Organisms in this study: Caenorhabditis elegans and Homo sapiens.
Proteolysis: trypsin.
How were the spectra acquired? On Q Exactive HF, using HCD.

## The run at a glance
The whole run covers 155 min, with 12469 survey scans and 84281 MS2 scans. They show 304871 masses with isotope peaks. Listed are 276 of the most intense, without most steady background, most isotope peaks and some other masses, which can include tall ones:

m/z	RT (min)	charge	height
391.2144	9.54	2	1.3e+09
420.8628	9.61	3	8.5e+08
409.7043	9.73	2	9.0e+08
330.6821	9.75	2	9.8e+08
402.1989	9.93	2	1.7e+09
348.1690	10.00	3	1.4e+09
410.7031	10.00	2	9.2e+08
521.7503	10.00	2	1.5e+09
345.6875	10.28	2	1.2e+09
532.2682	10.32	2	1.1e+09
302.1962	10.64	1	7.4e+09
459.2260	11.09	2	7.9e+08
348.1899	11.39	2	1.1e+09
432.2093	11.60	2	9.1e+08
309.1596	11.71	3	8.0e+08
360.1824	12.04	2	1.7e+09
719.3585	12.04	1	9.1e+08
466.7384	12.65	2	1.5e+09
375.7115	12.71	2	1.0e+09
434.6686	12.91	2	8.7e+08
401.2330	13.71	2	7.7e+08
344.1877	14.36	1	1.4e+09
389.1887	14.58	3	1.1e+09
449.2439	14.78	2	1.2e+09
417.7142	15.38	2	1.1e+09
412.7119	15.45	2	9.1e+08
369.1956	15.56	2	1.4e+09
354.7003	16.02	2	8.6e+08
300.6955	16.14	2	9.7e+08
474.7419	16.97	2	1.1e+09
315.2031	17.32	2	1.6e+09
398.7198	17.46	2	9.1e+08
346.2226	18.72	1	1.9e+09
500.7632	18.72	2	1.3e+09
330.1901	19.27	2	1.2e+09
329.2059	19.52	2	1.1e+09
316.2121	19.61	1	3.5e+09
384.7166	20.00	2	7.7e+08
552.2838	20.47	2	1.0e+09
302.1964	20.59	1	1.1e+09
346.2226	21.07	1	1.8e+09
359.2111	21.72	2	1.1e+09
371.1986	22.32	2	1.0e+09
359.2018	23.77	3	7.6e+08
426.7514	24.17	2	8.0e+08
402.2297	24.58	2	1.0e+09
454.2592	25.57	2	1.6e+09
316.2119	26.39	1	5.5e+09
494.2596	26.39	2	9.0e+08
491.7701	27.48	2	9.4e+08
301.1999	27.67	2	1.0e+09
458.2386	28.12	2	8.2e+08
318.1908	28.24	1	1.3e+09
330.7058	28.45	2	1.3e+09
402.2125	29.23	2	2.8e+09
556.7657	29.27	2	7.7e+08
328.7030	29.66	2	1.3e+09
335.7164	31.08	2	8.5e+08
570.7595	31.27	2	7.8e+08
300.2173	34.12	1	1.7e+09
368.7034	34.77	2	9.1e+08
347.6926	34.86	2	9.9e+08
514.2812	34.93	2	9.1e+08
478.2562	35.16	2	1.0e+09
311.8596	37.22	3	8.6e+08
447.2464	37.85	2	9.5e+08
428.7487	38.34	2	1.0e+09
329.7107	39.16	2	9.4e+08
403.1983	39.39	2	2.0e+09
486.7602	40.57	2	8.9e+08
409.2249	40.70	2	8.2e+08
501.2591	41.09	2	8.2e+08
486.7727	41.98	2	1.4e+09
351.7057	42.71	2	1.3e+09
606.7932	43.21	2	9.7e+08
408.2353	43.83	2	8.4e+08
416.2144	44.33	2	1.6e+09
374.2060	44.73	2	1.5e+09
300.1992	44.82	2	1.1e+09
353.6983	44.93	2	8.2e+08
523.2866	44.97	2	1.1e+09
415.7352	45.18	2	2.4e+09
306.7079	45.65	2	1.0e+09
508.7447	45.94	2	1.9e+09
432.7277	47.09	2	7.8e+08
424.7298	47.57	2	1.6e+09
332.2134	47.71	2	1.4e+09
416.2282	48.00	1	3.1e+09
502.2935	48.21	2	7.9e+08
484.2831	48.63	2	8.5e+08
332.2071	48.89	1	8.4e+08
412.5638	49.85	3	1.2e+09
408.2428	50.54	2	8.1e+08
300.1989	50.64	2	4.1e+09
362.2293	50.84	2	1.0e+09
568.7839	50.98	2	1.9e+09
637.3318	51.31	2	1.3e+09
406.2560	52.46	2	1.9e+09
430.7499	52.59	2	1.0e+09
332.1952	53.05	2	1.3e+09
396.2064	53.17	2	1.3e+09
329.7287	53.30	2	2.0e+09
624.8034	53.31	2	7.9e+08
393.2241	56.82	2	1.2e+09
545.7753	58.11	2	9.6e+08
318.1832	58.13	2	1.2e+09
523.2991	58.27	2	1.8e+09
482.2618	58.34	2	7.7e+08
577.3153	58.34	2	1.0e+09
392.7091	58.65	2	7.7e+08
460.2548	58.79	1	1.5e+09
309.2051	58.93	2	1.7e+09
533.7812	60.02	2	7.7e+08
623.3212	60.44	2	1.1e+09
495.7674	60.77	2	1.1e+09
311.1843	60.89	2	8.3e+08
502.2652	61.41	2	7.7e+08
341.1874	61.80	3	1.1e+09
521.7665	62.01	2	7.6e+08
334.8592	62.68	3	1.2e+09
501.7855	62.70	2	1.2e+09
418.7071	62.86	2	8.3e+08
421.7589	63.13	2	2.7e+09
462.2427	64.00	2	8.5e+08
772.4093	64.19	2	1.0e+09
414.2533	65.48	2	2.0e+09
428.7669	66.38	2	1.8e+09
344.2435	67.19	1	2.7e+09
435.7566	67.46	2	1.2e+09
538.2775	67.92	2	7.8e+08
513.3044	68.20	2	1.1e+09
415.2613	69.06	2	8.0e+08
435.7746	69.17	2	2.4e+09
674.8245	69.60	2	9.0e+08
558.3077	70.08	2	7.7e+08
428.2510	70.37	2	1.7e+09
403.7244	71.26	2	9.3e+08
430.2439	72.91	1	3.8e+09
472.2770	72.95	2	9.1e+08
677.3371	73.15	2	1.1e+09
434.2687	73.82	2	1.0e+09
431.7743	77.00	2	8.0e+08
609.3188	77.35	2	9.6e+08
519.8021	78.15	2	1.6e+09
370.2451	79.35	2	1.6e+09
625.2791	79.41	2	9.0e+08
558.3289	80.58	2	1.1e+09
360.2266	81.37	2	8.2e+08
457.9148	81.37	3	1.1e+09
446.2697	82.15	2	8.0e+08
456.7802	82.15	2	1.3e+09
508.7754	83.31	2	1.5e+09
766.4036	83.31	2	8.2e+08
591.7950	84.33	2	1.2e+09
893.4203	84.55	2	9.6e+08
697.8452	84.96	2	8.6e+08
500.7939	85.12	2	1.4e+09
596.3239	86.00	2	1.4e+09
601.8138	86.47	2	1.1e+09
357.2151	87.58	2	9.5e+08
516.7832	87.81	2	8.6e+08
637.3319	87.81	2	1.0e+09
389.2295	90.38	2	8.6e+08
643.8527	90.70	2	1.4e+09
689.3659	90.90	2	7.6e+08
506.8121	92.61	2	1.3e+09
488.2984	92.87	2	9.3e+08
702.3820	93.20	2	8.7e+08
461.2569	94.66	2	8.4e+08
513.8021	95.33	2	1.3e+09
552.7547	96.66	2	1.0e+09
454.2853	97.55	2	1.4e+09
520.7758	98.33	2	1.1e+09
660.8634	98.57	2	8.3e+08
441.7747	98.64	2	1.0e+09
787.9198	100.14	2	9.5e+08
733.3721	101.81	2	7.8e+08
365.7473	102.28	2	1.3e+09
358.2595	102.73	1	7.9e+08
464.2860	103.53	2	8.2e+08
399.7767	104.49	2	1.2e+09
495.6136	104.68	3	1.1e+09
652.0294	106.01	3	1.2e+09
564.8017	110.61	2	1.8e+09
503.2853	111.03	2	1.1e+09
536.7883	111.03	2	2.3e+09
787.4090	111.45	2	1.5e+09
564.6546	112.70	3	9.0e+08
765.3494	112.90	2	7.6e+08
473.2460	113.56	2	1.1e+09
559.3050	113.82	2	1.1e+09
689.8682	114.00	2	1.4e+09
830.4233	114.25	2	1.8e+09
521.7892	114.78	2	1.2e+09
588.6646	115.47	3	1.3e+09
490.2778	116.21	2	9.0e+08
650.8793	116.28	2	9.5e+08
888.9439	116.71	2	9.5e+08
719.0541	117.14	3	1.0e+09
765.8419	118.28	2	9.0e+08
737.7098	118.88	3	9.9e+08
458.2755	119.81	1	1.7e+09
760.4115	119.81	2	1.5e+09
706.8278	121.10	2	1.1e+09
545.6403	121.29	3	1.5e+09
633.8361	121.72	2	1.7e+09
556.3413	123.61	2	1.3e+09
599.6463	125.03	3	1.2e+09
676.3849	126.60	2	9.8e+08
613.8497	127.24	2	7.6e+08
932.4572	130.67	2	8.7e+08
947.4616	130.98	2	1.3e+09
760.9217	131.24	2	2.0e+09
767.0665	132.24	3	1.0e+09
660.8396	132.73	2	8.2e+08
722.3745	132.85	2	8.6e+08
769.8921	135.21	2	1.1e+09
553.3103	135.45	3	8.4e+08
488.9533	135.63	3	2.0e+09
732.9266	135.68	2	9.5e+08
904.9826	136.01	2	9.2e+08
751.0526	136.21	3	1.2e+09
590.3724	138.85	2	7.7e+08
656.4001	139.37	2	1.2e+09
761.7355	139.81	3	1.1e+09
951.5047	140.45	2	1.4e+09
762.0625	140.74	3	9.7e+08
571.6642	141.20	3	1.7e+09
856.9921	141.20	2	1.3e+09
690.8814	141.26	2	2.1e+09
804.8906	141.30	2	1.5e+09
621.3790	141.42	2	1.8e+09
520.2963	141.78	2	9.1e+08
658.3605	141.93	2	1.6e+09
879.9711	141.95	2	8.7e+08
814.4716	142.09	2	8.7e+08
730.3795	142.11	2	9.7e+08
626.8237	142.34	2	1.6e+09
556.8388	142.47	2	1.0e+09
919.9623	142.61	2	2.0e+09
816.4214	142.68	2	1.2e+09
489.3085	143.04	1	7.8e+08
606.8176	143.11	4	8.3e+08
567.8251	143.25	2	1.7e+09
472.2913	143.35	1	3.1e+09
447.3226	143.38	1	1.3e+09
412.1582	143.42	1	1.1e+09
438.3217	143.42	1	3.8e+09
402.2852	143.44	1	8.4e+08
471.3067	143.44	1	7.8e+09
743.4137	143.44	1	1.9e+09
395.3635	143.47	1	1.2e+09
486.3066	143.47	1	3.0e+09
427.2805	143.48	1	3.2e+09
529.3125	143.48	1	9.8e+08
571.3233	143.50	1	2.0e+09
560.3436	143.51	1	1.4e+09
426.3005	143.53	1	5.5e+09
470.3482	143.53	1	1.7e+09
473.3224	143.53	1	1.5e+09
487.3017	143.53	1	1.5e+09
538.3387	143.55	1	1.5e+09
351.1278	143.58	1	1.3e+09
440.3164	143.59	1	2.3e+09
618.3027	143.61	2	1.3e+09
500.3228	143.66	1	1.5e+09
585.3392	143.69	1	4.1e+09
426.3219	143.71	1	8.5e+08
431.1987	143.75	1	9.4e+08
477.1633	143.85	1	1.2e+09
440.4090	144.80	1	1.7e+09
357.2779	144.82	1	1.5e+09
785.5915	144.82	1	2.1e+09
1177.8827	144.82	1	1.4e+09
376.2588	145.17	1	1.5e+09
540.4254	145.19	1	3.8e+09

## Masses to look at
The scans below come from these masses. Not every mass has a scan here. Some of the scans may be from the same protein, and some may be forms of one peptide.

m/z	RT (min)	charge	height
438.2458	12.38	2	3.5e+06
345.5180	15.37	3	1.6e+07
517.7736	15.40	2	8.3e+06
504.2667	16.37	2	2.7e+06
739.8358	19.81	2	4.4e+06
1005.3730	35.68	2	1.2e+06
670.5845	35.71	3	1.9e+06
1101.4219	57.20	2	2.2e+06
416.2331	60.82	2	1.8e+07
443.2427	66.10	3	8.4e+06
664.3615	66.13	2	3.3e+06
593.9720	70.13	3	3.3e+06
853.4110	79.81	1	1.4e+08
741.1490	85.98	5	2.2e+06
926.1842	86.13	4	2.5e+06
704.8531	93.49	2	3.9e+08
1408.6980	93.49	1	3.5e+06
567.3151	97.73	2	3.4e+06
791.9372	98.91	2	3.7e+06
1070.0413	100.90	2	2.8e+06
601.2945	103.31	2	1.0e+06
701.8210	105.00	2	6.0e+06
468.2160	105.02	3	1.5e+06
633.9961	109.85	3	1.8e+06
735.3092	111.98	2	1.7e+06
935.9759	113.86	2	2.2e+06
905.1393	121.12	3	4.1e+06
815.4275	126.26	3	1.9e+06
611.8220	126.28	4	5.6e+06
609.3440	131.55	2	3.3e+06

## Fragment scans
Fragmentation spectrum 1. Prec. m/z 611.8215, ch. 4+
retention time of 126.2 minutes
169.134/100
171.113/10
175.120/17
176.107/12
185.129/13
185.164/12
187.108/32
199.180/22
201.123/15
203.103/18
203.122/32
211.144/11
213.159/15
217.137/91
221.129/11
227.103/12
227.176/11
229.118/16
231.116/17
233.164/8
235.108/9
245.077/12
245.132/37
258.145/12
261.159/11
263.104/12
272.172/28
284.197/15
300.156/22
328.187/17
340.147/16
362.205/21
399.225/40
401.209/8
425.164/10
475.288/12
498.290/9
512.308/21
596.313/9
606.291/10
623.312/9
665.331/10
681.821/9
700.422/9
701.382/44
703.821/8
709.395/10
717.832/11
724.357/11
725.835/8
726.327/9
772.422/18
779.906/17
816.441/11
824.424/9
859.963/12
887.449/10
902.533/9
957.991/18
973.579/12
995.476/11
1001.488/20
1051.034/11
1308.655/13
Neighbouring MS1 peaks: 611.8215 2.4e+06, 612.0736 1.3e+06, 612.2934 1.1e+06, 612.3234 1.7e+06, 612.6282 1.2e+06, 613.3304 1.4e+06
Fragment assignments: 217.137 a2, 701.382 y6, 245.132 b2, 362.205 y3, 1001.488 y9, 957.991 y17(2+), 772.422 y7, 779.906 y14(2+), 1308.655 y12, 258.145 y2-NH3, 475.288 y4, 1051.034 y19(2+), 887.449 y8
Possible peptides:
1) IMVSVDQLHLGHINDAPELSQK: 99%
Source protein: Inosine-5'-monophosphate dehydrogenase (T22D1.3, Q9GZH3)

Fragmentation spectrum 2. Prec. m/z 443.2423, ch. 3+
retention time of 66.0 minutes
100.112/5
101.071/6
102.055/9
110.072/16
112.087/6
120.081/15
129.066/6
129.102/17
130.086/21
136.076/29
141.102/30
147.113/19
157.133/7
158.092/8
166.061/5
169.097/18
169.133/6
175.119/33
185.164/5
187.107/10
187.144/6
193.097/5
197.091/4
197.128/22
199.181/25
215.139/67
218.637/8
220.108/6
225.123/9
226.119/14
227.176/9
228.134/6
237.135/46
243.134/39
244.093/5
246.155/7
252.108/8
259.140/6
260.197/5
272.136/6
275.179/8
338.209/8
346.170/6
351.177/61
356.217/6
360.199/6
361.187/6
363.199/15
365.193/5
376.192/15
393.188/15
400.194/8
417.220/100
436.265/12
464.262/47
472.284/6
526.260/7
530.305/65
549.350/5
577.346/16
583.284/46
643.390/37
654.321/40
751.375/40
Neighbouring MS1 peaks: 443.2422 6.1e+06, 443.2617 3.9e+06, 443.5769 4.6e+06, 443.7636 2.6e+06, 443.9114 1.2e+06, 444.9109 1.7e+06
Fragment assignments: 351.177 b3, 464.262 b4, 583.284 y5, 237.135 b2, 751.375 y7, 654.321 y6, 175.119 y1, 136.076 imm. Y, 577.346 b5, 110.072 imm. H, 363.199 y3, 376.192 y7(2+), 226.119 internal PAG, 436.265 a4, 158.092 y1-NH3, 526.260 y4, 259.140 y2-NH3, 112.087 imm. R-NH3, 346.170 y3-NH3, 365.193 internal HNL, 549.350 a5
Possible peptides:
1) VHNLIPAGYSTR: 99%
Source protein: Large ribosomal subunit protein uL2 C-terminal domain-containing protein (mrpl-2, O45110)

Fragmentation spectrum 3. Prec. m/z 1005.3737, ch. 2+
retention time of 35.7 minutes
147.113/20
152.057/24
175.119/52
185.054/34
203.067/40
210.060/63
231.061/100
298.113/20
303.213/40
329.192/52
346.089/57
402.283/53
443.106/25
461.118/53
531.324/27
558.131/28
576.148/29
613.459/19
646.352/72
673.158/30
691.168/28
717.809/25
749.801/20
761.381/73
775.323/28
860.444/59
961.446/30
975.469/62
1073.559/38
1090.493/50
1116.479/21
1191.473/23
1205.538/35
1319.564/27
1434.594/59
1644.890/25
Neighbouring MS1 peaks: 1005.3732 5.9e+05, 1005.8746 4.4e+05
Fragment assignments: 231.061 b2, 761.381 y6, 646.352 y5, 975.469 y8, 860.444 y7, 1434.594 y12, 346.089 b3, 461.118 b4, 402.283 y3, 1090.493 y9, 303.213 y2, 203.067 a2, 1205.538 y10, 673.158 b6-H2O, 576.148 b5, 775.323 y13(2+), 558.131 b5-H2O, 691.168 b6, 1319.564 y11, 531.324 y4, 717.809 y12(2+), 443.106 b4-H2O, 147.113 y1
Possible peptides:
1) DDDDDDNDDDVDDEVRK: 99%
Source protein: Protein PFC0760c-like (CELE_T12D8.9, G5EFT0)

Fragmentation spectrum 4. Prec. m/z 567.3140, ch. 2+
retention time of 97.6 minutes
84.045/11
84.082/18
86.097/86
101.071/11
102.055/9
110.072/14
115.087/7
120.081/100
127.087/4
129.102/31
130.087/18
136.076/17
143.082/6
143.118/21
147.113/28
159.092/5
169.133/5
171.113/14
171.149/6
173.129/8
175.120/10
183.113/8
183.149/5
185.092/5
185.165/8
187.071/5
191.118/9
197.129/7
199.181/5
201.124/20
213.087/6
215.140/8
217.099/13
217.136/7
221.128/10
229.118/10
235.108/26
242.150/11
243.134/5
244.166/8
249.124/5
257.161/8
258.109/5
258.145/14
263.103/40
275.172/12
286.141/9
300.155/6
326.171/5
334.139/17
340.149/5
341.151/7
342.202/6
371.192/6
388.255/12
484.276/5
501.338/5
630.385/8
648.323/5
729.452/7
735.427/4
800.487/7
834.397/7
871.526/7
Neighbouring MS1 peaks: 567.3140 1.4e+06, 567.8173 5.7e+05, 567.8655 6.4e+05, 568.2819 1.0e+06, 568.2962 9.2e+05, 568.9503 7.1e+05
Fragment assignments: 120.081 imm. F, 86.097 imm. L/I, 263.103 b2, 129.102 y1-H2O, 147.113 y1, 235.108 a2, 143.118 internal AV-CO, 201.124 internal VE-CO, 84.082 imm. K-NH3, 130.087 y1-NH3, 334.139 b3, 258.145 y2-NH3, 171.113 internal AV, 388.255 y3, 275.172 y2, 84.045 imm. E-H2O, 101.071 imm. Q, 242.150 internal IQ, 229.118 internal VE, 102.055 imm. E, 630.385 y5, 257.161 y2-H2O, 215.140 internal EI-CO, 729.452 y6, 115.087 internal AA-CO, 871.526 y8, 800.487 y7, 371.192 internal AAVE, 300.155 internal AVE, 342.202 internal VEI, 143.082 internal AA, 484.276 internal EIIQ, 258.109 internal DAA, 243.134 internal EI, 501.338 y4, 187.071 internal DA
Possible peptides:
1) FDAAVEIIQK: 99%
Source protein: Acyl-CoA-binding protein homolog 3 (acbp-3, Q20507)

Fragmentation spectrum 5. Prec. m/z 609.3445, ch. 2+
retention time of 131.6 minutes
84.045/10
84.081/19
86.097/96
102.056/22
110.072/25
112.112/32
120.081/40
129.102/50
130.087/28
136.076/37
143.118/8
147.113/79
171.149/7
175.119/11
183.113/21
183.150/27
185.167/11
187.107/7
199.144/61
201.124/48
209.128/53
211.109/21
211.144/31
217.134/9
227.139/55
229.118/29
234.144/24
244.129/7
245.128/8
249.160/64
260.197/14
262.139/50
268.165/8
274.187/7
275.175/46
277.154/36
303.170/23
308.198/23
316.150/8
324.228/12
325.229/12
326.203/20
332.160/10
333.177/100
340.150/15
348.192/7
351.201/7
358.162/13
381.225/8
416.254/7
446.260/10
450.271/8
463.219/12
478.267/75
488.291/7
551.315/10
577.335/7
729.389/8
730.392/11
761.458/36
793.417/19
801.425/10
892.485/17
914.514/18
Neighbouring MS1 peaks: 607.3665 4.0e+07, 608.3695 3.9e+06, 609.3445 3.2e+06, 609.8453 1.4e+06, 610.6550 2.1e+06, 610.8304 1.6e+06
Fragment assignments: 86.097 imm. L/I, 147.113 y1, 129.102 y1-H2O, 201.124 a2, 120.081 imm. F, 277.154 y2-NH3, 761.458 y7, 229.118 b2, 130.087 y1-NH3, 102.056 a1, 211.109 b2-H2O, 84.081 imm. K-NH3, 340.150 b3-H2O, 358.162 b3, 84.045 imm. E-H2O, 551.315 y5, 381.225 y7(2+), 268.165 internal PLG, 348.192 internal TVF
Possible peptides:
1) EVEVPLGTVFK: 99%
Source protein: Mitochondrial ribosome-associated GTPase 2 (CELE_M01E5.2, O45691)

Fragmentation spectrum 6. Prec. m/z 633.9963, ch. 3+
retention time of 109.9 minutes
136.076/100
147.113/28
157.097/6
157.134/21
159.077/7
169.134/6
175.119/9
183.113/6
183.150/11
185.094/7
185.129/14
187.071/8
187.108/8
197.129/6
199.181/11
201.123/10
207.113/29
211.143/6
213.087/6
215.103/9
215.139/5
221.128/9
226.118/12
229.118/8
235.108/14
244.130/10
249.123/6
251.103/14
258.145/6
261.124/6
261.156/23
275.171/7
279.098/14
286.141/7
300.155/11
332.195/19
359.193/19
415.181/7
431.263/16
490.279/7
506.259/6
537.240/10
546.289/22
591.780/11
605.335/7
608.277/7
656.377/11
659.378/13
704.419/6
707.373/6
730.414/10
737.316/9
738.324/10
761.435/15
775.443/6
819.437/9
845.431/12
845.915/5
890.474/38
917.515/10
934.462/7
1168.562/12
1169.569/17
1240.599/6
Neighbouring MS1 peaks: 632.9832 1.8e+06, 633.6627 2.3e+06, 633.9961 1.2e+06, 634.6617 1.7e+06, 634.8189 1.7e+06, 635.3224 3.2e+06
Fragment assignments: 136.076 imm. Y, 890.474 b8, 207.113 a2, 147.113 y1, 261.156 y2, 546.289 y5, 157.134 internal AL-CO, 332.195 y3, 1169.569 b10 iso1, 431.263 y4, 279.098 internal DY, 251.103 internal DY-CO, 235.108 b2, 185.129 internal AL, 659.378 y6, 1168.562 b10, 845.431 y8, 300.155 internal DAL, 730.414 y7, 201.123 internal LD-CO, 244.130 y2-NH3, 215.103 internal DV, 229.118 internal LD, 187.108 internal DV-CO, 187.071 internal AD, 415.181 internal DALD, 490.279 b4, 159.077 internal AD-CO, 286.141 internal DVA, 197.129 internal LT-H2O, 704.419 b6, 775.443 b7, 215.139 internal LT
Possible peptides:
1) AYVRLTADYDALDVANK as its M+2 isotope: 99%
Source protein: Large ribosomal subunit protein uL23A (rpl-23A.1, P48162)

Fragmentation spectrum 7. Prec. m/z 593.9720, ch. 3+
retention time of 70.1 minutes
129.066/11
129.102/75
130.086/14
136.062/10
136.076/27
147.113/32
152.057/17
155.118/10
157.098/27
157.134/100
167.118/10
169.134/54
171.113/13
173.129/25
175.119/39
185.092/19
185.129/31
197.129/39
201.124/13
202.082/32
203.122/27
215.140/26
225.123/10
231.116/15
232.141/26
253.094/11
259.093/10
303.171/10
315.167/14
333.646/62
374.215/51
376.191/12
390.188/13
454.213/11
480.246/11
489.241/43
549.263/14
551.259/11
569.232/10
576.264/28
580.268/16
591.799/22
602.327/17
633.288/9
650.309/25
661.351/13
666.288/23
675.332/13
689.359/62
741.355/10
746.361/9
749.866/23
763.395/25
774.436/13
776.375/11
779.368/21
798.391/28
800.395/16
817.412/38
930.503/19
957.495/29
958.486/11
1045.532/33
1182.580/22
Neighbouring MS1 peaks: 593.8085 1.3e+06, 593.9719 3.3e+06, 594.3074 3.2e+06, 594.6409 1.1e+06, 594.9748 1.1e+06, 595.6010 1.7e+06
Fragment assignments: 157.134 a2, 689.359 y6, 374.215 y3, 489.241 y4, 175.119 y1, 817.412 y7, 1045.532 y9, 185.129 b2, 798.391 y14(2+), 666.288 internal PSTQHD, 749.866 y13(2+), 1182.580 y10, 591.799 y10(2+), 930.503 y8, 602.327 y5, 800.395 y7-NH3, 551.259 internal PSTQH, 741.355 y13-NH3(2+), 167.118 b2-H2O
Possible peptides:
1) ALPSTQHDIQSLDAQR: 99%
Source protein: NTF2-related export protein (nxt-1, Q9U757)

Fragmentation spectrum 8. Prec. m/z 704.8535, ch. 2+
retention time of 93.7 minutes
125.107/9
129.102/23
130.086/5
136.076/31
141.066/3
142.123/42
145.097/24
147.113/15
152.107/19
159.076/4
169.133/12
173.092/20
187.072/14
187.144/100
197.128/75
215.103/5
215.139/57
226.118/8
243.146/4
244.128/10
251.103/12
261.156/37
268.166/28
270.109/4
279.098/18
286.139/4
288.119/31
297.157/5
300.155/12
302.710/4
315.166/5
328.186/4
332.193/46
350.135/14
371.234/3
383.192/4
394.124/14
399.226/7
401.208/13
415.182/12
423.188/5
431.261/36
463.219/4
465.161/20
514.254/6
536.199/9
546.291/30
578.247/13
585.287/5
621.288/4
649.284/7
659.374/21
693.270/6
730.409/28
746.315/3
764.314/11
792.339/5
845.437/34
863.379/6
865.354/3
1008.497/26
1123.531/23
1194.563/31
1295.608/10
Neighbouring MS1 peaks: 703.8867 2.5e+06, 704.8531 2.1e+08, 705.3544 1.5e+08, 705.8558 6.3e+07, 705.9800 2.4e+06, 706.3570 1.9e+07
Fragment assignments: 187.144 a2, 197.128 b2-H2O, 215.139 b2, 332.193 y3, 261.156 y2, 431.261 y4, 845.437 y8, 288.119 internal TAD, 136.076 imm. Y, 1194.563 y11, 546.291 y5, 268.166 b3-H2O, 730.409 y7, 1008.497 y9, 145.097 internal TA-CO, 1123.531 y10, 129.102 y1-H2O, 659.374 y6, 173.092 internal TA, 465.161 internal ADYD, 279.098 internal DY, 147.113 y1, 187.072 internal AD, 350.135 internal ADY, 394.124 internal DYD, 415.182 internal DALD, 300.155 internal DAL, 251.103 internal DY-CO, 244.128 y2-NH3, 1295.608 y12, 399.226 internal ALDV, 130.086 y1-NH3, 215.103 internal DV, 315.166 y3-NH3, 383.192 b4-H2O, 328.186 internal LDV, 286.139 internal DVA, 270.109 internal TAD-H2O, 159.076 internal AD-CO, 243.146 y2-H2O, 463.219 internal YDAL
Possible peptides:
1) LTADYDALDVANK: 99%
Source protein: Large ribosomal subunit protein uL23A (rpl-23A.1, P48162)

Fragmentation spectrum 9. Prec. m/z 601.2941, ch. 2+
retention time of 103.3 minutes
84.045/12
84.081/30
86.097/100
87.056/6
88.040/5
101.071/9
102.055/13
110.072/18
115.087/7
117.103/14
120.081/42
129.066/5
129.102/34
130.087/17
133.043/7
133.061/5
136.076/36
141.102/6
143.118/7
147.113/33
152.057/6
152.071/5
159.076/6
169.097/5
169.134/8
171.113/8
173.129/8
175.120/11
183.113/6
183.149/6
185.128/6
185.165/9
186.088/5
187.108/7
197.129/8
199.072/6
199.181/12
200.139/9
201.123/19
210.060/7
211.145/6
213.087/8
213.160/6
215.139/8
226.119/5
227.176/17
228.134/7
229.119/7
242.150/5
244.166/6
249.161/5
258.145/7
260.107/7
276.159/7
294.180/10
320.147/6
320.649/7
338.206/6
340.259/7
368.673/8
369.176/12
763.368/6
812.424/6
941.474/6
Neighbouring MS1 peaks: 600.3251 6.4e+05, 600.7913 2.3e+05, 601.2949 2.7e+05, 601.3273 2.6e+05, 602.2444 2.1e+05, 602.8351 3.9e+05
Fragment assignments: 120.081 imm. F, 129.102 y1-H2O, 147.113 y1, 84.081 imm. K-NH3, 130.087 y1-NH3, 102.055 imm. E, 84.045 imm. E-H2O, 294.180 y2, 260.107 b2, 133.043 imm. C(cam), 87.056 imm. N, 941.474 y8, 812.424 y7
Possible peptides:
1) VC[Carbamidomethyl]ENAFSVFK as its M+1 isotope: 65%
Source protein: HECT-type E3 ubiquitin transferase (eel-1, U4PBY0), if the peptide is right

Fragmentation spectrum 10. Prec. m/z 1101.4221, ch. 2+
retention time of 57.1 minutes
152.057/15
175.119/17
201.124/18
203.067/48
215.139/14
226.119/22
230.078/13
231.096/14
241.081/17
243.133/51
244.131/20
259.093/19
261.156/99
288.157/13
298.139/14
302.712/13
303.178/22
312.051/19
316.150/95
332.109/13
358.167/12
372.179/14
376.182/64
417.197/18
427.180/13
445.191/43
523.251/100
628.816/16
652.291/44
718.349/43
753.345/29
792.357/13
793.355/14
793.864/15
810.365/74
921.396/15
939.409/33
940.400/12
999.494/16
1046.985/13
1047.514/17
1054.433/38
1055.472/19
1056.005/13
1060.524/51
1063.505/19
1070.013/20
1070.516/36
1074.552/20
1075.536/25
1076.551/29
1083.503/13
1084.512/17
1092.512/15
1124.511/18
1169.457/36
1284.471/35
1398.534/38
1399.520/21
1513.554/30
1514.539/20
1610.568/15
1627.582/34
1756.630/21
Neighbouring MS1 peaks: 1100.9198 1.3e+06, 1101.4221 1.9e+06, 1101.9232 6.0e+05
Fragment assignments: 523.251 y4, 261.156 y2, 316.150 b3, 810.365 y7, 376.182 y3, 243.133 internal LE, 203.067 b2, 652.291 y5, 445.191 b4, 1054.433 y9, 1398.534 y12, 1169.457 y10, 1284.471 y11, 1627.582 y14, 939.409 y8, 1513.554 y13, 753.345 y6, 1756.630 y15, 244.131 y2-NH3, 259.093 internal EE, 417.197 a4, 241.081 internal EE-H2O, 921.396 y8-H2O, 1610.568 y14-NH3, 372.179 internal LEE, 793.355 y7-H2O iso1, 215.139 internal LE-CO, 231.096 internal TE, 298.139 b3-H2O, 230.078 internal ND, 792.357 y7-H2O, 427.180 b4-H2O, 288.157 a3, 358.167 y3-H2O
Possible peptides:
1) SDLEENDNDDDEGTEFDNK as its M+1 isotope: 99%
Source protein: Protein PFC0760c-like (CELE_T12D8.9, G5EFT0)

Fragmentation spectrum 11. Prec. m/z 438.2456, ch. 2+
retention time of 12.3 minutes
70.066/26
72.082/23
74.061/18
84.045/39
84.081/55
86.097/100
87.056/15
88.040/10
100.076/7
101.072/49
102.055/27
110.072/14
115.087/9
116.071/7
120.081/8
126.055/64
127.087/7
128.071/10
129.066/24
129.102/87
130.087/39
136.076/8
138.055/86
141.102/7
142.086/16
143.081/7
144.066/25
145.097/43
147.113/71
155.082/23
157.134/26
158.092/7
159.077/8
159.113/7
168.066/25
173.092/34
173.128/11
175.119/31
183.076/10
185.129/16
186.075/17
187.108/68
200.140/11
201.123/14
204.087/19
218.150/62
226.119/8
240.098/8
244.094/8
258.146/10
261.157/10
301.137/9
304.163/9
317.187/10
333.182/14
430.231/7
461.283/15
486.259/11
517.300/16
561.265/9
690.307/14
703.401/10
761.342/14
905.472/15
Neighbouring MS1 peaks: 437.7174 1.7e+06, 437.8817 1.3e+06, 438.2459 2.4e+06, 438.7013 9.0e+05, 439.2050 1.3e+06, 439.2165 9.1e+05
Fragment assignments: 86.097 imm. L/I, 129.102 y1-H2O, 147.113 y1, 218.150 y2, 84.081 imm. K-NH3, 145.097 a2, 130.087 y1-NH3, 173.092 b2, 155.082 b2-H2O, 74.061 a1, 517.300 y5, 201.123 y2-NH3, 333.182 y3, 200.140 y2-H2O, 486.259 internal K[Carboxymethyl]ALD, 703.401 y6, 88.040 imm. D, 430.231 b4
Possible peptides:
1) TAK[Carboxymethyl]ALDAK: 75%
Source protein: Large ribosomal subunit protein uL23A (rpl-23A.1, P48162), if the peptide is right

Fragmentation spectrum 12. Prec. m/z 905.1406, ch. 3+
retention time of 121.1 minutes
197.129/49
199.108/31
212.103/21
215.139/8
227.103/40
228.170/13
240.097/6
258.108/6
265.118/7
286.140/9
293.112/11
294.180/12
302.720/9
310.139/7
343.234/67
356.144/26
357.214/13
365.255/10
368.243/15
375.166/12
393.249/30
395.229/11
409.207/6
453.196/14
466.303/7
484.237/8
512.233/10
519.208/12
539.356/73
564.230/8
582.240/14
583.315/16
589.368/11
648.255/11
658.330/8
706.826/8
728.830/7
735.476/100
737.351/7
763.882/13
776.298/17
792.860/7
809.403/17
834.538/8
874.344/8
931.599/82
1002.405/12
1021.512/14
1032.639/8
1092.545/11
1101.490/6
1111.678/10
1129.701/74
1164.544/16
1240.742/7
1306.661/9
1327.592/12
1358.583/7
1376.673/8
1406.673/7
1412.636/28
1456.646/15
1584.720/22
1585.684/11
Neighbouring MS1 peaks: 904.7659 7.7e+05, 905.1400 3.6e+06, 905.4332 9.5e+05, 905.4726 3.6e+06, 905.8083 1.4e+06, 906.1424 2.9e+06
Fragment assignments: 735.476 y7, 931.599 y9, 1129.701 y11, 539.356 y5, 343.234 y3, 197.129 internal PV, 227.103 internal EP, 199.108 internal PT, 393.249 internal PVPV, 356.144 internal EPE, 1584.720 b13, 809.403 b7, 583.315 b5, 1164.544 b10, 368.243 y7(2+), 1456.646 b12, 582.240 internal PEPEE, 453.196 internal EPEP, 357.214 b3, 228.170 b2, 519.208 internal PEEY, 294.180 internal PVP, 395.229 internal PTPV, 293.112 internal EY, 648.255 internal PEEYE, 589.368 internal PVPVPV, 1111.678 y11-H2O, 484.237 internal KEPE, 834.538 y8, 1032.639 y10, 1240.742 y12-NH3, 792.860 b13(2+), 265.118 internal EY-CO, 728.830 b12(2+), 466.303 y9(2+), 240.097 internal EQ-H2O, 258.108 internal EQ
Possible peptides:
1) VKEPEPEPEEYEQPTPVPVPVPVK: 99%
Source protein: Protein PFC0760c-like (CELE_T12D8.9, G5EFT0)

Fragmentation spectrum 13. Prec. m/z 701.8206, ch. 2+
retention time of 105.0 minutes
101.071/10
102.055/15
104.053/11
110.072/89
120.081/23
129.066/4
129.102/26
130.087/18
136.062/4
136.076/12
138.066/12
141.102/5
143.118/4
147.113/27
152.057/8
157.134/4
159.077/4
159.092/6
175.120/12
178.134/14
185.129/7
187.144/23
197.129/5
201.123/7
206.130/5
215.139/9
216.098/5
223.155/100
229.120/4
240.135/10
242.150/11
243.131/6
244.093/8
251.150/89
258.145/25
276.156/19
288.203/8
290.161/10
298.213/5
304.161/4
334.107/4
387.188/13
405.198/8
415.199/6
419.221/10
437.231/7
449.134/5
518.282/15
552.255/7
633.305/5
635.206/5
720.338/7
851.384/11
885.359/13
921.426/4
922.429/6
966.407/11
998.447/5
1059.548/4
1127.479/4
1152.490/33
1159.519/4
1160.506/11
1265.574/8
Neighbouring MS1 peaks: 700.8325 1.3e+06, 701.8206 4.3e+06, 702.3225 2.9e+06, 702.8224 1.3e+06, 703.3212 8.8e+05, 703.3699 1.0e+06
Fragment assignments: 223.155 a2, 251.150 b2, 110.072 imm. H, 1152.490 y9, 147.113 y1, 129.102 y1-H2O, 258.145 y2-H2O, 276.156 y2, 130.087 y1-NH3, 102.055 imm. E, 518.282 y4, 885.359 b7, 387.188 y3-H2O, 966.407 y8, 104.053 imm. M, 851.384 y7, 419.221 b3-H2O, 1265.574 y10, 405.198 y3, 552.255 b4, 437.231 b3, 720.338 y6, 201.123 internal DL-CO, 159.092 imm. W, 415.199 internal LWD, 633.305 y5, 449.134 internal DMSD, 998.447 b8, 334.107 internal DMS, 229.120 internal DL, 1127.479 b9
Possible peptides:
1) HLWDMSDLEEK: 99%
Source protein: Large ribosomal subunit protein uL2 C-terminal domain-containing protein (mrpl-2, O45110)

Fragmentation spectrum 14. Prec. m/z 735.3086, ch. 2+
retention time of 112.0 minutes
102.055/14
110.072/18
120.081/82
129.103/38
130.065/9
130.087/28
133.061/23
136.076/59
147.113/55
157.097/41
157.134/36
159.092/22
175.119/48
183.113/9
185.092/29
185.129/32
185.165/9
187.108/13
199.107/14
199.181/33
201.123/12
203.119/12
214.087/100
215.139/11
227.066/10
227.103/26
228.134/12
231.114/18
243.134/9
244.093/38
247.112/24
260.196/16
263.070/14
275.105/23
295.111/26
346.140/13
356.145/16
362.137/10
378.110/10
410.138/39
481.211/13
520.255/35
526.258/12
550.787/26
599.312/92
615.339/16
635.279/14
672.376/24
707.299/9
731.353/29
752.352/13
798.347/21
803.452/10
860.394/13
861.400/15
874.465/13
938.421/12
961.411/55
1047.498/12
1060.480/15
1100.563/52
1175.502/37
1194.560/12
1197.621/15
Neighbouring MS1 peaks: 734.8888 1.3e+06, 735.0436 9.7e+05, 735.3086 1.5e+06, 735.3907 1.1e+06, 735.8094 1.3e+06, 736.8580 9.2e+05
Fragment assignments: 120.081 imm. F, 136.076 imm. Y, 961.411 y7, 175.119 y1, 410.138 b3, 1175.502 y9, 520.255 y4, 295.111 b2, 798.347 y6, 231.114 b2-CH4SO, 1060.480 y8, 635.279 y5, 481.211 y7(2+), 346.140 b3-CH4SO, 362.137 internal M[Oxidation]DV
Possible peptides:
1) FM[Oxidation]DVYYDVMDR: 99%
Source protein: NTF2-related export protein (nxt-1, Q9U757)

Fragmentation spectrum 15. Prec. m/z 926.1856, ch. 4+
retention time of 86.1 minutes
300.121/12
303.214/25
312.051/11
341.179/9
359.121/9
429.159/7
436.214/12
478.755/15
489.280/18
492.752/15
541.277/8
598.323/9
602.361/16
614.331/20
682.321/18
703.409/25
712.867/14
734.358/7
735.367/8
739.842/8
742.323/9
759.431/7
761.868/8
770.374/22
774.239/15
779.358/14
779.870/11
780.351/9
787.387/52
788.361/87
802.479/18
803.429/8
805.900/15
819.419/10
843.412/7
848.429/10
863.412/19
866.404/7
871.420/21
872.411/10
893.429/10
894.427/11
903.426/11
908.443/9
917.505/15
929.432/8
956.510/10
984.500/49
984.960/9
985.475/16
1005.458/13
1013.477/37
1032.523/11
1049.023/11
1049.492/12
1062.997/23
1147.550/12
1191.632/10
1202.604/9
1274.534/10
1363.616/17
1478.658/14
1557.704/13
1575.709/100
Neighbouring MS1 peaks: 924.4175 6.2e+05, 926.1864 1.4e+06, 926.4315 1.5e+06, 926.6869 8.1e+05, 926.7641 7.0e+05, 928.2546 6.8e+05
Fragment assignments: 1575.709 y14, 788.361 y14(2+), 984.500 b9, 1013.477 b19(2+), 703.409 y6, 303.214 y2, 1062.997 b20(2+), 770.374 b14(2+), 871.420 b8, 863.412 b16(2+), 802.479 y7, 682.321 y12(2+), 489.280 y4, 1363.616 y12, 602.361 y5, 917.505 y8, 805.900 b15(2+), 492.752 b9(2+), 712.867 b13(2+), 779.358 y14-H2O(2+), 1478.658 y13, 1557.704 y14-H2O, 300.121 internal PDS, 436.214 b8(2+), 1147.550 y10, 1032.523 y9, 956.510 a9, 984.960 b18(2+), 341.179 b4, 359.121 internal DQD, 739.842 y13(2+), 541.277 b10(2+), 761.868 b14-NH3(2+), 735.367 b7 iso1, 734.358 b7, 866.404 y16(2+), 429.159 internal PDSE
Possible peptides:
1) APATQQHHLPITEDADQDGVPDSEDDDVTLADRK as its M+2 isotope: 99%
Source protein: Protein PFC0760c-like (CELE_T12D8.9, G5EFT0)

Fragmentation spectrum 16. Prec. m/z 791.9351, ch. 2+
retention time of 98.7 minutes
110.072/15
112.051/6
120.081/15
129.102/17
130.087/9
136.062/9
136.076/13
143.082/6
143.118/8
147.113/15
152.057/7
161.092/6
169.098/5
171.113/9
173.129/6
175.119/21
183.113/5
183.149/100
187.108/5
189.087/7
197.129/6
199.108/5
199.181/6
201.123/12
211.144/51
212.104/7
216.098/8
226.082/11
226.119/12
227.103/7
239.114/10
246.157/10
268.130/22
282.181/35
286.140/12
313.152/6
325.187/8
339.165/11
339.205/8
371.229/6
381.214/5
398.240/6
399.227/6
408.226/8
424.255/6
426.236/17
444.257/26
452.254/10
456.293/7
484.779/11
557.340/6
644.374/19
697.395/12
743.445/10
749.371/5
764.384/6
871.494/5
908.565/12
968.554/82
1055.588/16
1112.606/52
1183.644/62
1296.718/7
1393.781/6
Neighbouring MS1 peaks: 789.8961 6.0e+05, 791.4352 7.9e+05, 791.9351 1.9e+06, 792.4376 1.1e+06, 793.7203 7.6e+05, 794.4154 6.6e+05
Fragment assignments: none
Possible peptides: not identified
A peptide near this m/z would explain some peaks: STPIAGSPQVSLPTAR, charge 2, m/z 791.44; its peaks: 175.119 y1, 189.087 b2, 246.157 y2, 286.140 b3, 399.227 b4, 444.257 y4, 557.340 y5, 644.374 y6, 743.445 y7, 871.494 y8, 968.554 y9, 1055.588 y10, 1112.606 y11, 1183.644 y12, 1296.718 y13, 1393.781 y14

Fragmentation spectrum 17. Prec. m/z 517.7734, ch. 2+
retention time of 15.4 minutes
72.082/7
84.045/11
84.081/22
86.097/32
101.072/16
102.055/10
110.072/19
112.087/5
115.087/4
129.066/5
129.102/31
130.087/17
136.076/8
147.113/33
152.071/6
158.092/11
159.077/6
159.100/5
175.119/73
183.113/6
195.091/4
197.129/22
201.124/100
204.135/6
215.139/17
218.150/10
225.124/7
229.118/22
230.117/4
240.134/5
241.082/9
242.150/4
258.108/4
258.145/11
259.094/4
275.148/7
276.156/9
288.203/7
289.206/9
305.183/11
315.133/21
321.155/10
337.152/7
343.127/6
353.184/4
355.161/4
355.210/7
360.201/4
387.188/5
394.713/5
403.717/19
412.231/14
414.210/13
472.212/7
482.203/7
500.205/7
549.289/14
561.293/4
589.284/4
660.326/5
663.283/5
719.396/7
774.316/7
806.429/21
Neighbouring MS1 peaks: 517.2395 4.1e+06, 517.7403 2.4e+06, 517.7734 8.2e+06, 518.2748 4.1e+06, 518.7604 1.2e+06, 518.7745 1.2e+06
Fragment assignments: 201.124 a2, 147.113 y1, 86.097 imm. L/I, 129.102 y1-H2O, 229.118 b2, 84.081 imm. K-NH3, 806.429 y8, 403.717 y8(2+), 110.072 imm. H, 130.087 y1-NH3, 412.231 y4, 549.289 y5, 258.145 internal LSG, 218.150 y2, 355.210 y3, 719.396 y7, 275.148 y5(2+), 240.134 internal LSG-H2O, 394.713 y8-H2O(2+), 360.201 y7(2+), 355.161 b4-H2O
Possible peptides:
1) DLSGLHGHAK: 99%
Source protein: Large ribosomal subunit protein uL2 C-terminal domain-containing protein (mrpl-2, O45110)

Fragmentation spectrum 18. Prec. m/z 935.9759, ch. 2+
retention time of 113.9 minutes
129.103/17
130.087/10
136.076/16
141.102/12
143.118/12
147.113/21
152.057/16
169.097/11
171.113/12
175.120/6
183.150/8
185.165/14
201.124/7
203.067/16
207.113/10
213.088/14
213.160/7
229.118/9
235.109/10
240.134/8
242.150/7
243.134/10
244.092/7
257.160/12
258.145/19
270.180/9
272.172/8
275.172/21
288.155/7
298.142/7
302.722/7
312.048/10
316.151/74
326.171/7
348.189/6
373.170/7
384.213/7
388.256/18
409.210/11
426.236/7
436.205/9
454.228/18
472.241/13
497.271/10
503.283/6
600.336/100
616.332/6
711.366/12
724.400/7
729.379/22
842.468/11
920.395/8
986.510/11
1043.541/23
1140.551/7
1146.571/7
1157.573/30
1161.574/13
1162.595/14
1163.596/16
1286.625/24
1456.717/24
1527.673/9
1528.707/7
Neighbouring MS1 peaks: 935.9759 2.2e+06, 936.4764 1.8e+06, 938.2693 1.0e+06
Fragment assignments: 600.336 y5, 316.151 b3, 1157.573 y11, 1286.625 y12, 1456.717 y14, 1043.541 y10, 729.379 y6, 275.172 y2, 147.113 y1, 258.145 y2-NH3, 454.228 b5-H2O, 388.256 y3, 129.103 y1-H2O, 203.067 b2, 185.165 internal LV-CO, 213.088 internal PD, 472.241 b5, 143.118 internal GL-CO, 171.113 internal GL, 257.160 y2-H2O, 711.366 y6-H2O, 986.510 y9, 842.468 y7, 130.087 y1-NH3, 243.134 internal LE, 270.180 internal LVG, 229.118 internal DL, 288.155 a3, 213.160 internal LV, 326.171 internal PDI, 242.150 internal IQ, 201.124 internal SI, 244.092 internal EN, 298.142 b3-H2O, 1140.551 y11-NH3, 503.283 y4
Possible peptides:
1) SDLVGLENGGSIEPDIQK: 99%
Source protein: Uncharacterized protein (B0454.5, O17168)

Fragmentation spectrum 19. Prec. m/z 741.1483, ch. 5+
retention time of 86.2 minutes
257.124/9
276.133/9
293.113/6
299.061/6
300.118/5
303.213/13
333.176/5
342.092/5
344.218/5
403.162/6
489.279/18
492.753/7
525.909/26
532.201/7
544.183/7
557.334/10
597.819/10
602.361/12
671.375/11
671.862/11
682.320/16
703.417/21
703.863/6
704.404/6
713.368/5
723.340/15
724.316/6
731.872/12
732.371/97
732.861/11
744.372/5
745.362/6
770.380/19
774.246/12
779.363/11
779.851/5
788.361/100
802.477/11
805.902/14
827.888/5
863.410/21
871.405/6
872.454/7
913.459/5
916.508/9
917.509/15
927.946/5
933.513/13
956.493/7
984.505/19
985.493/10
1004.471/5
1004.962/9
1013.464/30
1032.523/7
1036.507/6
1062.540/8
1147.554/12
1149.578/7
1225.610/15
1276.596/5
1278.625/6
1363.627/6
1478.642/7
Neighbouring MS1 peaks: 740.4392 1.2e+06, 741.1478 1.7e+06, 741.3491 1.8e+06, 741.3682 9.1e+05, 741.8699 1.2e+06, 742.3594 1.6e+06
Fragment assignments: 788.361 y14(2+), 1013.464 b19(2+), 525.909 y14(3+), 703.417 y6, 863.410 b16(2+), 984.505 b9, 770.380 b14(2+), 489.279 y4, 682.320 y12(2+), 917.509 y8, 805.902 b15(2+), 303.213 y2, 602.361 y5, 1147.554 y10, 779.363 y14-H2O(2+), 802.477 y7, 597.819 b11(2+), 1004.962 b19-NH3(2+), 257.124 internal QQ, 492.753 b9(2+), 1032.523 y9, 1478.642 y13, 544.183 internal PDSED, 703.863 b13-H2O(2+), 1363.627 y12, 871.405 b8, 1004.471 b19-H2O(2+), 300.118 internal PDS, 779.851 y14-NH3(2+), 1276.596 y11
Possible peptides:
1) APATQQHHLPITEDADQDGVPDSEDDDVTLADRK as its M+2 isotope: 99%
Source protein: Protein PFC0760c-like (CELE_T12D8.9, G5EFT0)

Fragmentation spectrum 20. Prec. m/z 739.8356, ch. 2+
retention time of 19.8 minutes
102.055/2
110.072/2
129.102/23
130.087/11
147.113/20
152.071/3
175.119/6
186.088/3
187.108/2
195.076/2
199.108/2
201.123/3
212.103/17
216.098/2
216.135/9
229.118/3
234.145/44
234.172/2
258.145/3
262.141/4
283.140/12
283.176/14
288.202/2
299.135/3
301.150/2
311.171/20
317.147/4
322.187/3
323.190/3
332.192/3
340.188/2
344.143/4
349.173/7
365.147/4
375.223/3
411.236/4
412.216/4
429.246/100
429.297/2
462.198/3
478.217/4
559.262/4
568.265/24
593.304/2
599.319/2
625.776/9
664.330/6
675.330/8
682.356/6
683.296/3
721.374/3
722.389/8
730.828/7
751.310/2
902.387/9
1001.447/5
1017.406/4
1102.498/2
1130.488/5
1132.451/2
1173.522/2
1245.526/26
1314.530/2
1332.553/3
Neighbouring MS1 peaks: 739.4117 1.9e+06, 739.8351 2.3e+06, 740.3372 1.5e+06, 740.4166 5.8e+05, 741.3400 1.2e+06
Fragment assignments: 234.145 y2, 1245.526 b11, 568.265 y10(2+), 129.102 y1-H2O, 147.113 y1, 130.087 y1-NH3, 625.776 y11(2+), 216.135 y2-H2O, 349.173 y3, 730.828 precursor-H2O(2+), 1001.447 b9, 1130.488 b10, 344.143 b3, 559.262 y10-H2O(2+), 478.217 y4, 229.118 b2, 1332.553 b12, 201.123 a2, 683.296 y12(2+), 102.055 imm. E, 599.319 b5, 751.310 y7, 1102.498 a10, 1314.530 b12-H2O
Possible peptides:
1) LDDVREGSEEDSK: 99%
Source protein: Major facilitator superfamily (MFS) profile domain-containing protein (mct-6, O17328)

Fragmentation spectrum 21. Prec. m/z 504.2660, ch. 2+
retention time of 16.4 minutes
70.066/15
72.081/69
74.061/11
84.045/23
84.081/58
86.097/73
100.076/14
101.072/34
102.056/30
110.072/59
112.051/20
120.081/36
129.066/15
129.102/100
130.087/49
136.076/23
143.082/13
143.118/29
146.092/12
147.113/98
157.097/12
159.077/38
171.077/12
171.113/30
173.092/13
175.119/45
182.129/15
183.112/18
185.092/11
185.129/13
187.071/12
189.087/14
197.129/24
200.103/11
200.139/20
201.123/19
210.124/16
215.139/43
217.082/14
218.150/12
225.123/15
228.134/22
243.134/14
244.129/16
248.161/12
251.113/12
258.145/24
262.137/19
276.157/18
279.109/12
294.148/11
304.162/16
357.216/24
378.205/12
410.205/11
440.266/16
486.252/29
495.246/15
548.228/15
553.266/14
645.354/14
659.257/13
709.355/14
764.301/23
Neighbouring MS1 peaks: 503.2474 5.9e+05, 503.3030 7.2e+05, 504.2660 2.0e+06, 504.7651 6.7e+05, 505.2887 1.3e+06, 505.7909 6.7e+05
Fragment assignments: 129.102 y1-H2O, 147.113 y1, 72.081 imm. V, 84.081 imm. K-NH3, 130.087 y1-NH3, 101.072 imm. Q, 171.113 b2, 143.118 a2, 258.145 internal VSA, 84.045 imm. Q-NH3, 244.129 internal GVS, 709.355 y7, 645.354 y7-CH4SO, 553.266 y5, 410.205 y8-H2O(2+), 74.061 imm. T, 294.148 y2
Possible peptides:
1) VAQGVSATM[Oxidation]K: 98%
Source protein: Inosine-5'-monophosphate dehydrogenase (T22D1.3, Q9GZH3)

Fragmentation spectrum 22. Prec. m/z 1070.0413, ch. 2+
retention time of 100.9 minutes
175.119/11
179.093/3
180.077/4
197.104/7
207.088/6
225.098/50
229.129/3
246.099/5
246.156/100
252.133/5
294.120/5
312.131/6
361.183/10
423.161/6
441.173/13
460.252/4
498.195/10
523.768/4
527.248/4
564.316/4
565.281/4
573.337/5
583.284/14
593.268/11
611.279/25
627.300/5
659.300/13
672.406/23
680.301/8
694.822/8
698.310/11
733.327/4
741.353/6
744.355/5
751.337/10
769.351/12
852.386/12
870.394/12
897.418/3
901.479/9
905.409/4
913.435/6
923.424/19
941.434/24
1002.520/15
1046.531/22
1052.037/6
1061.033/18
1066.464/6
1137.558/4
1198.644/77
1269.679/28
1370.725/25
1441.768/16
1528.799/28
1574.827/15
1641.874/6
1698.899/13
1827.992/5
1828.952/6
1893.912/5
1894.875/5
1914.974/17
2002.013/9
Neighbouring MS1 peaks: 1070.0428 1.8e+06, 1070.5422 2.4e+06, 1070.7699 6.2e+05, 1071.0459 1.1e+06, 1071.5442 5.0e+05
Fragment assignments: none
Possible peptides: unidentified

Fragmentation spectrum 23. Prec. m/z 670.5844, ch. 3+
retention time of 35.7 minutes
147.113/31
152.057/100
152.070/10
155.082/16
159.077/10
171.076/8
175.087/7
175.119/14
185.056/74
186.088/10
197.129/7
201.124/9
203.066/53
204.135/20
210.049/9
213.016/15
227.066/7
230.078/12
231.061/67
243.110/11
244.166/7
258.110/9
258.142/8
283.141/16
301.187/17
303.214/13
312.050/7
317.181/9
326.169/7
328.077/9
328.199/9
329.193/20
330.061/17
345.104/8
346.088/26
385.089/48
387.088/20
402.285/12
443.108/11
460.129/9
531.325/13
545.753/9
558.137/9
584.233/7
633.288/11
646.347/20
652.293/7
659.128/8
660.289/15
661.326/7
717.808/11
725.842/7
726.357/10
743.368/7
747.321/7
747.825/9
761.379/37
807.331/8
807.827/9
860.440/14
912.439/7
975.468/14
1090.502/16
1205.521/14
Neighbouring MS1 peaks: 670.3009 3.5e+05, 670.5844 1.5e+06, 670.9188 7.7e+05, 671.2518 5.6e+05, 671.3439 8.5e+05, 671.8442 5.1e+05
The same neutral mass as scan 3, in a different charge state and at about the same time. Recurring here: scan 3's y4, y5, y6, y7, y8, y9, y10 and y12(2+).
Fragment assignments: 231.061 b2, 203.066 a2, 761.379 y6, 147.113 y1, 346.088 b3, 646.347 y5, 1090.502 y9, 660.289 y11(2+), 975.468 y8, 860.440 y7, 1205.521 y10, 531.325 y4, 303.214 y2, 402.285 y3, 443.108 b4-H2O, 717.808 y12(2+), 328.077 b3-H2O, 545.753 y9(2+), 558.137 b5-H2O, 460.129 internal DDDN, 345.104 internal DDN, 743.368 y6-H2O
Possible peptides:
1) DDDDDDNDDDVDDEVRK: 99%
Source protein: Protein PFC0760c-like (CELE_T12D8.9, G5EFT0)

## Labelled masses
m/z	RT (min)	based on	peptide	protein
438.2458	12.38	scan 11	TAK[Carboxymethyl]ALDAK (uncertain)	rpl-23A.1, if the peptide is right
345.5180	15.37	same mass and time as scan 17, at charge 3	DLSGLHGHAK	mrpl-2
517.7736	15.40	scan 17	DLSGLHGHAK	mrpl-2
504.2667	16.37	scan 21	VAQGVSATM[Oxidation]K	T22D1.3
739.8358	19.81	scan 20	LDDVREGSEEDSK	mct-6
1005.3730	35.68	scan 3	DDDDDDNDDDVDDEVRK	Protein PFC0760c-like (G5EFT0)
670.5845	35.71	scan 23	DDDDDDNDDDVDDEVRK	Protein PFC0760c-like (G5EFT0)
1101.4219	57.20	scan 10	SDLEENDNDDDEGTEFDNK as its M+1 isotope	Protein PFC0760c-like (G5EFT0)
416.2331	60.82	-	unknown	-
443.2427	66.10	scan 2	VHNLIPAGYSTR	mrpl-2
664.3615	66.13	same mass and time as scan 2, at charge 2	VHNLIPAGYSTR	mrpl-2
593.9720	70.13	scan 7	ALPSTQHDIQSLDAQR	nxt-1
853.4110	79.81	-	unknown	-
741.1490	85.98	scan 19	APATQQHHLPITEDADQDGVPDSEDDDVTLADRK as its M+2 isotope	Protein PFC0760c-like (G5EFT0)
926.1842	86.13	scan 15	APATQQHHLPITEDADQDGVPDSEDDDVTLADRK as its M+2 isotope	Protein PFC0760c-like (G5EFT0)
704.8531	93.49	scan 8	LTADYDALDVANK	rpl-23A.1
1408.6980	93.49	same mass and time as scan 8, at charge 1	LTADYDALDVANK	rpl-23A.1
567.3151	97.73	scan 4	FDAAVEIIQK	acbp-3
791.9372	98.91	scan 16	unknown	-
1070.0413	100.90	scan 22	unknown	-
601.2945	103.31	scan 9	VC[Carbamidomethyl]ENAFSVFK as its M+1 isotope (uncertain)	eel-1, if the peptide is right
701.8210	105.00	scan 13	HLWDMSDLEEK	mrpl-2
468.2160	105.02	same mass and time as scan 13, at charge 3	HLWDMSDLEEK	mrpl-2
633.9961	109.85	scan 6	AYVRLTADYDALDVANK as its M+2 isotope	rpl-23A.1
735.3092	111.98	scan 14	FM[Oxidation]DVYYDVMDR	nxt-1
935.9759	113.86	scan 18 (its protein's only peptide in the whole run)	SDLVGLENGGSIEPDIQK	Uncharacterized protein (O17168) (rests on one peptide)
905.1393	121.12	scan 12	VKEPEPEPEEYEQPTPVPVPVPVK	Protein PFC0760c-like (G5EFT0)
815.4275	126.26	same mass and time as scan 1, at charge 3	IMVSVDQLHLGHINDAPELSQK	T22D1.3
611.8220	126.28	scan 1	IMVSVDQLHLGHINDAPELSQK	T22D1.3
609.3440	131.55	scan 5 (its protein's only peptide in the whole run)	EVEVPLGTVFK	Mitochondrial ribosome-associated GTPase 2 (O45691) (rests on one peptide)

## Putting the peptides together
- Scans 1 and 21: 2 peptides of Inosine-5'-monophosphate dehydrogenase (T22D1.3, Q9GZH3). These scans cover residues 196-217 and 459-468 of its 534 residues.
- Scans 2, 13 and 17: 3 peptides of Large ribosomal subunit protein uL2 C-terminal domain-containing protein (mrpl-2, O45110). These scans cover residues 38-48 and 296-317 of its 321 residues.
- Scans 3, 10, 12, 15, 19 and 23: 4 peptides of Protein PFC0760c-like (CELE_T12D8.9, G5EFT0). These scans cover residues 281-314, 771-794, 807-825 and 939-955 of its 1183 residues.
- Scans 6 and 8: 2 peptides of Large ribosomal subunit protein uL23A (rpl-23A.1, P48162). These scans cover residues 127-143 of its 147 residues. Scan 11 may belong here too.
- Scans 7 and 14: 2 peptides of NTF2-related export protein (nxt-1, Q9U757). These scans cover residues 23-33 and 67-82 of its 137 residues.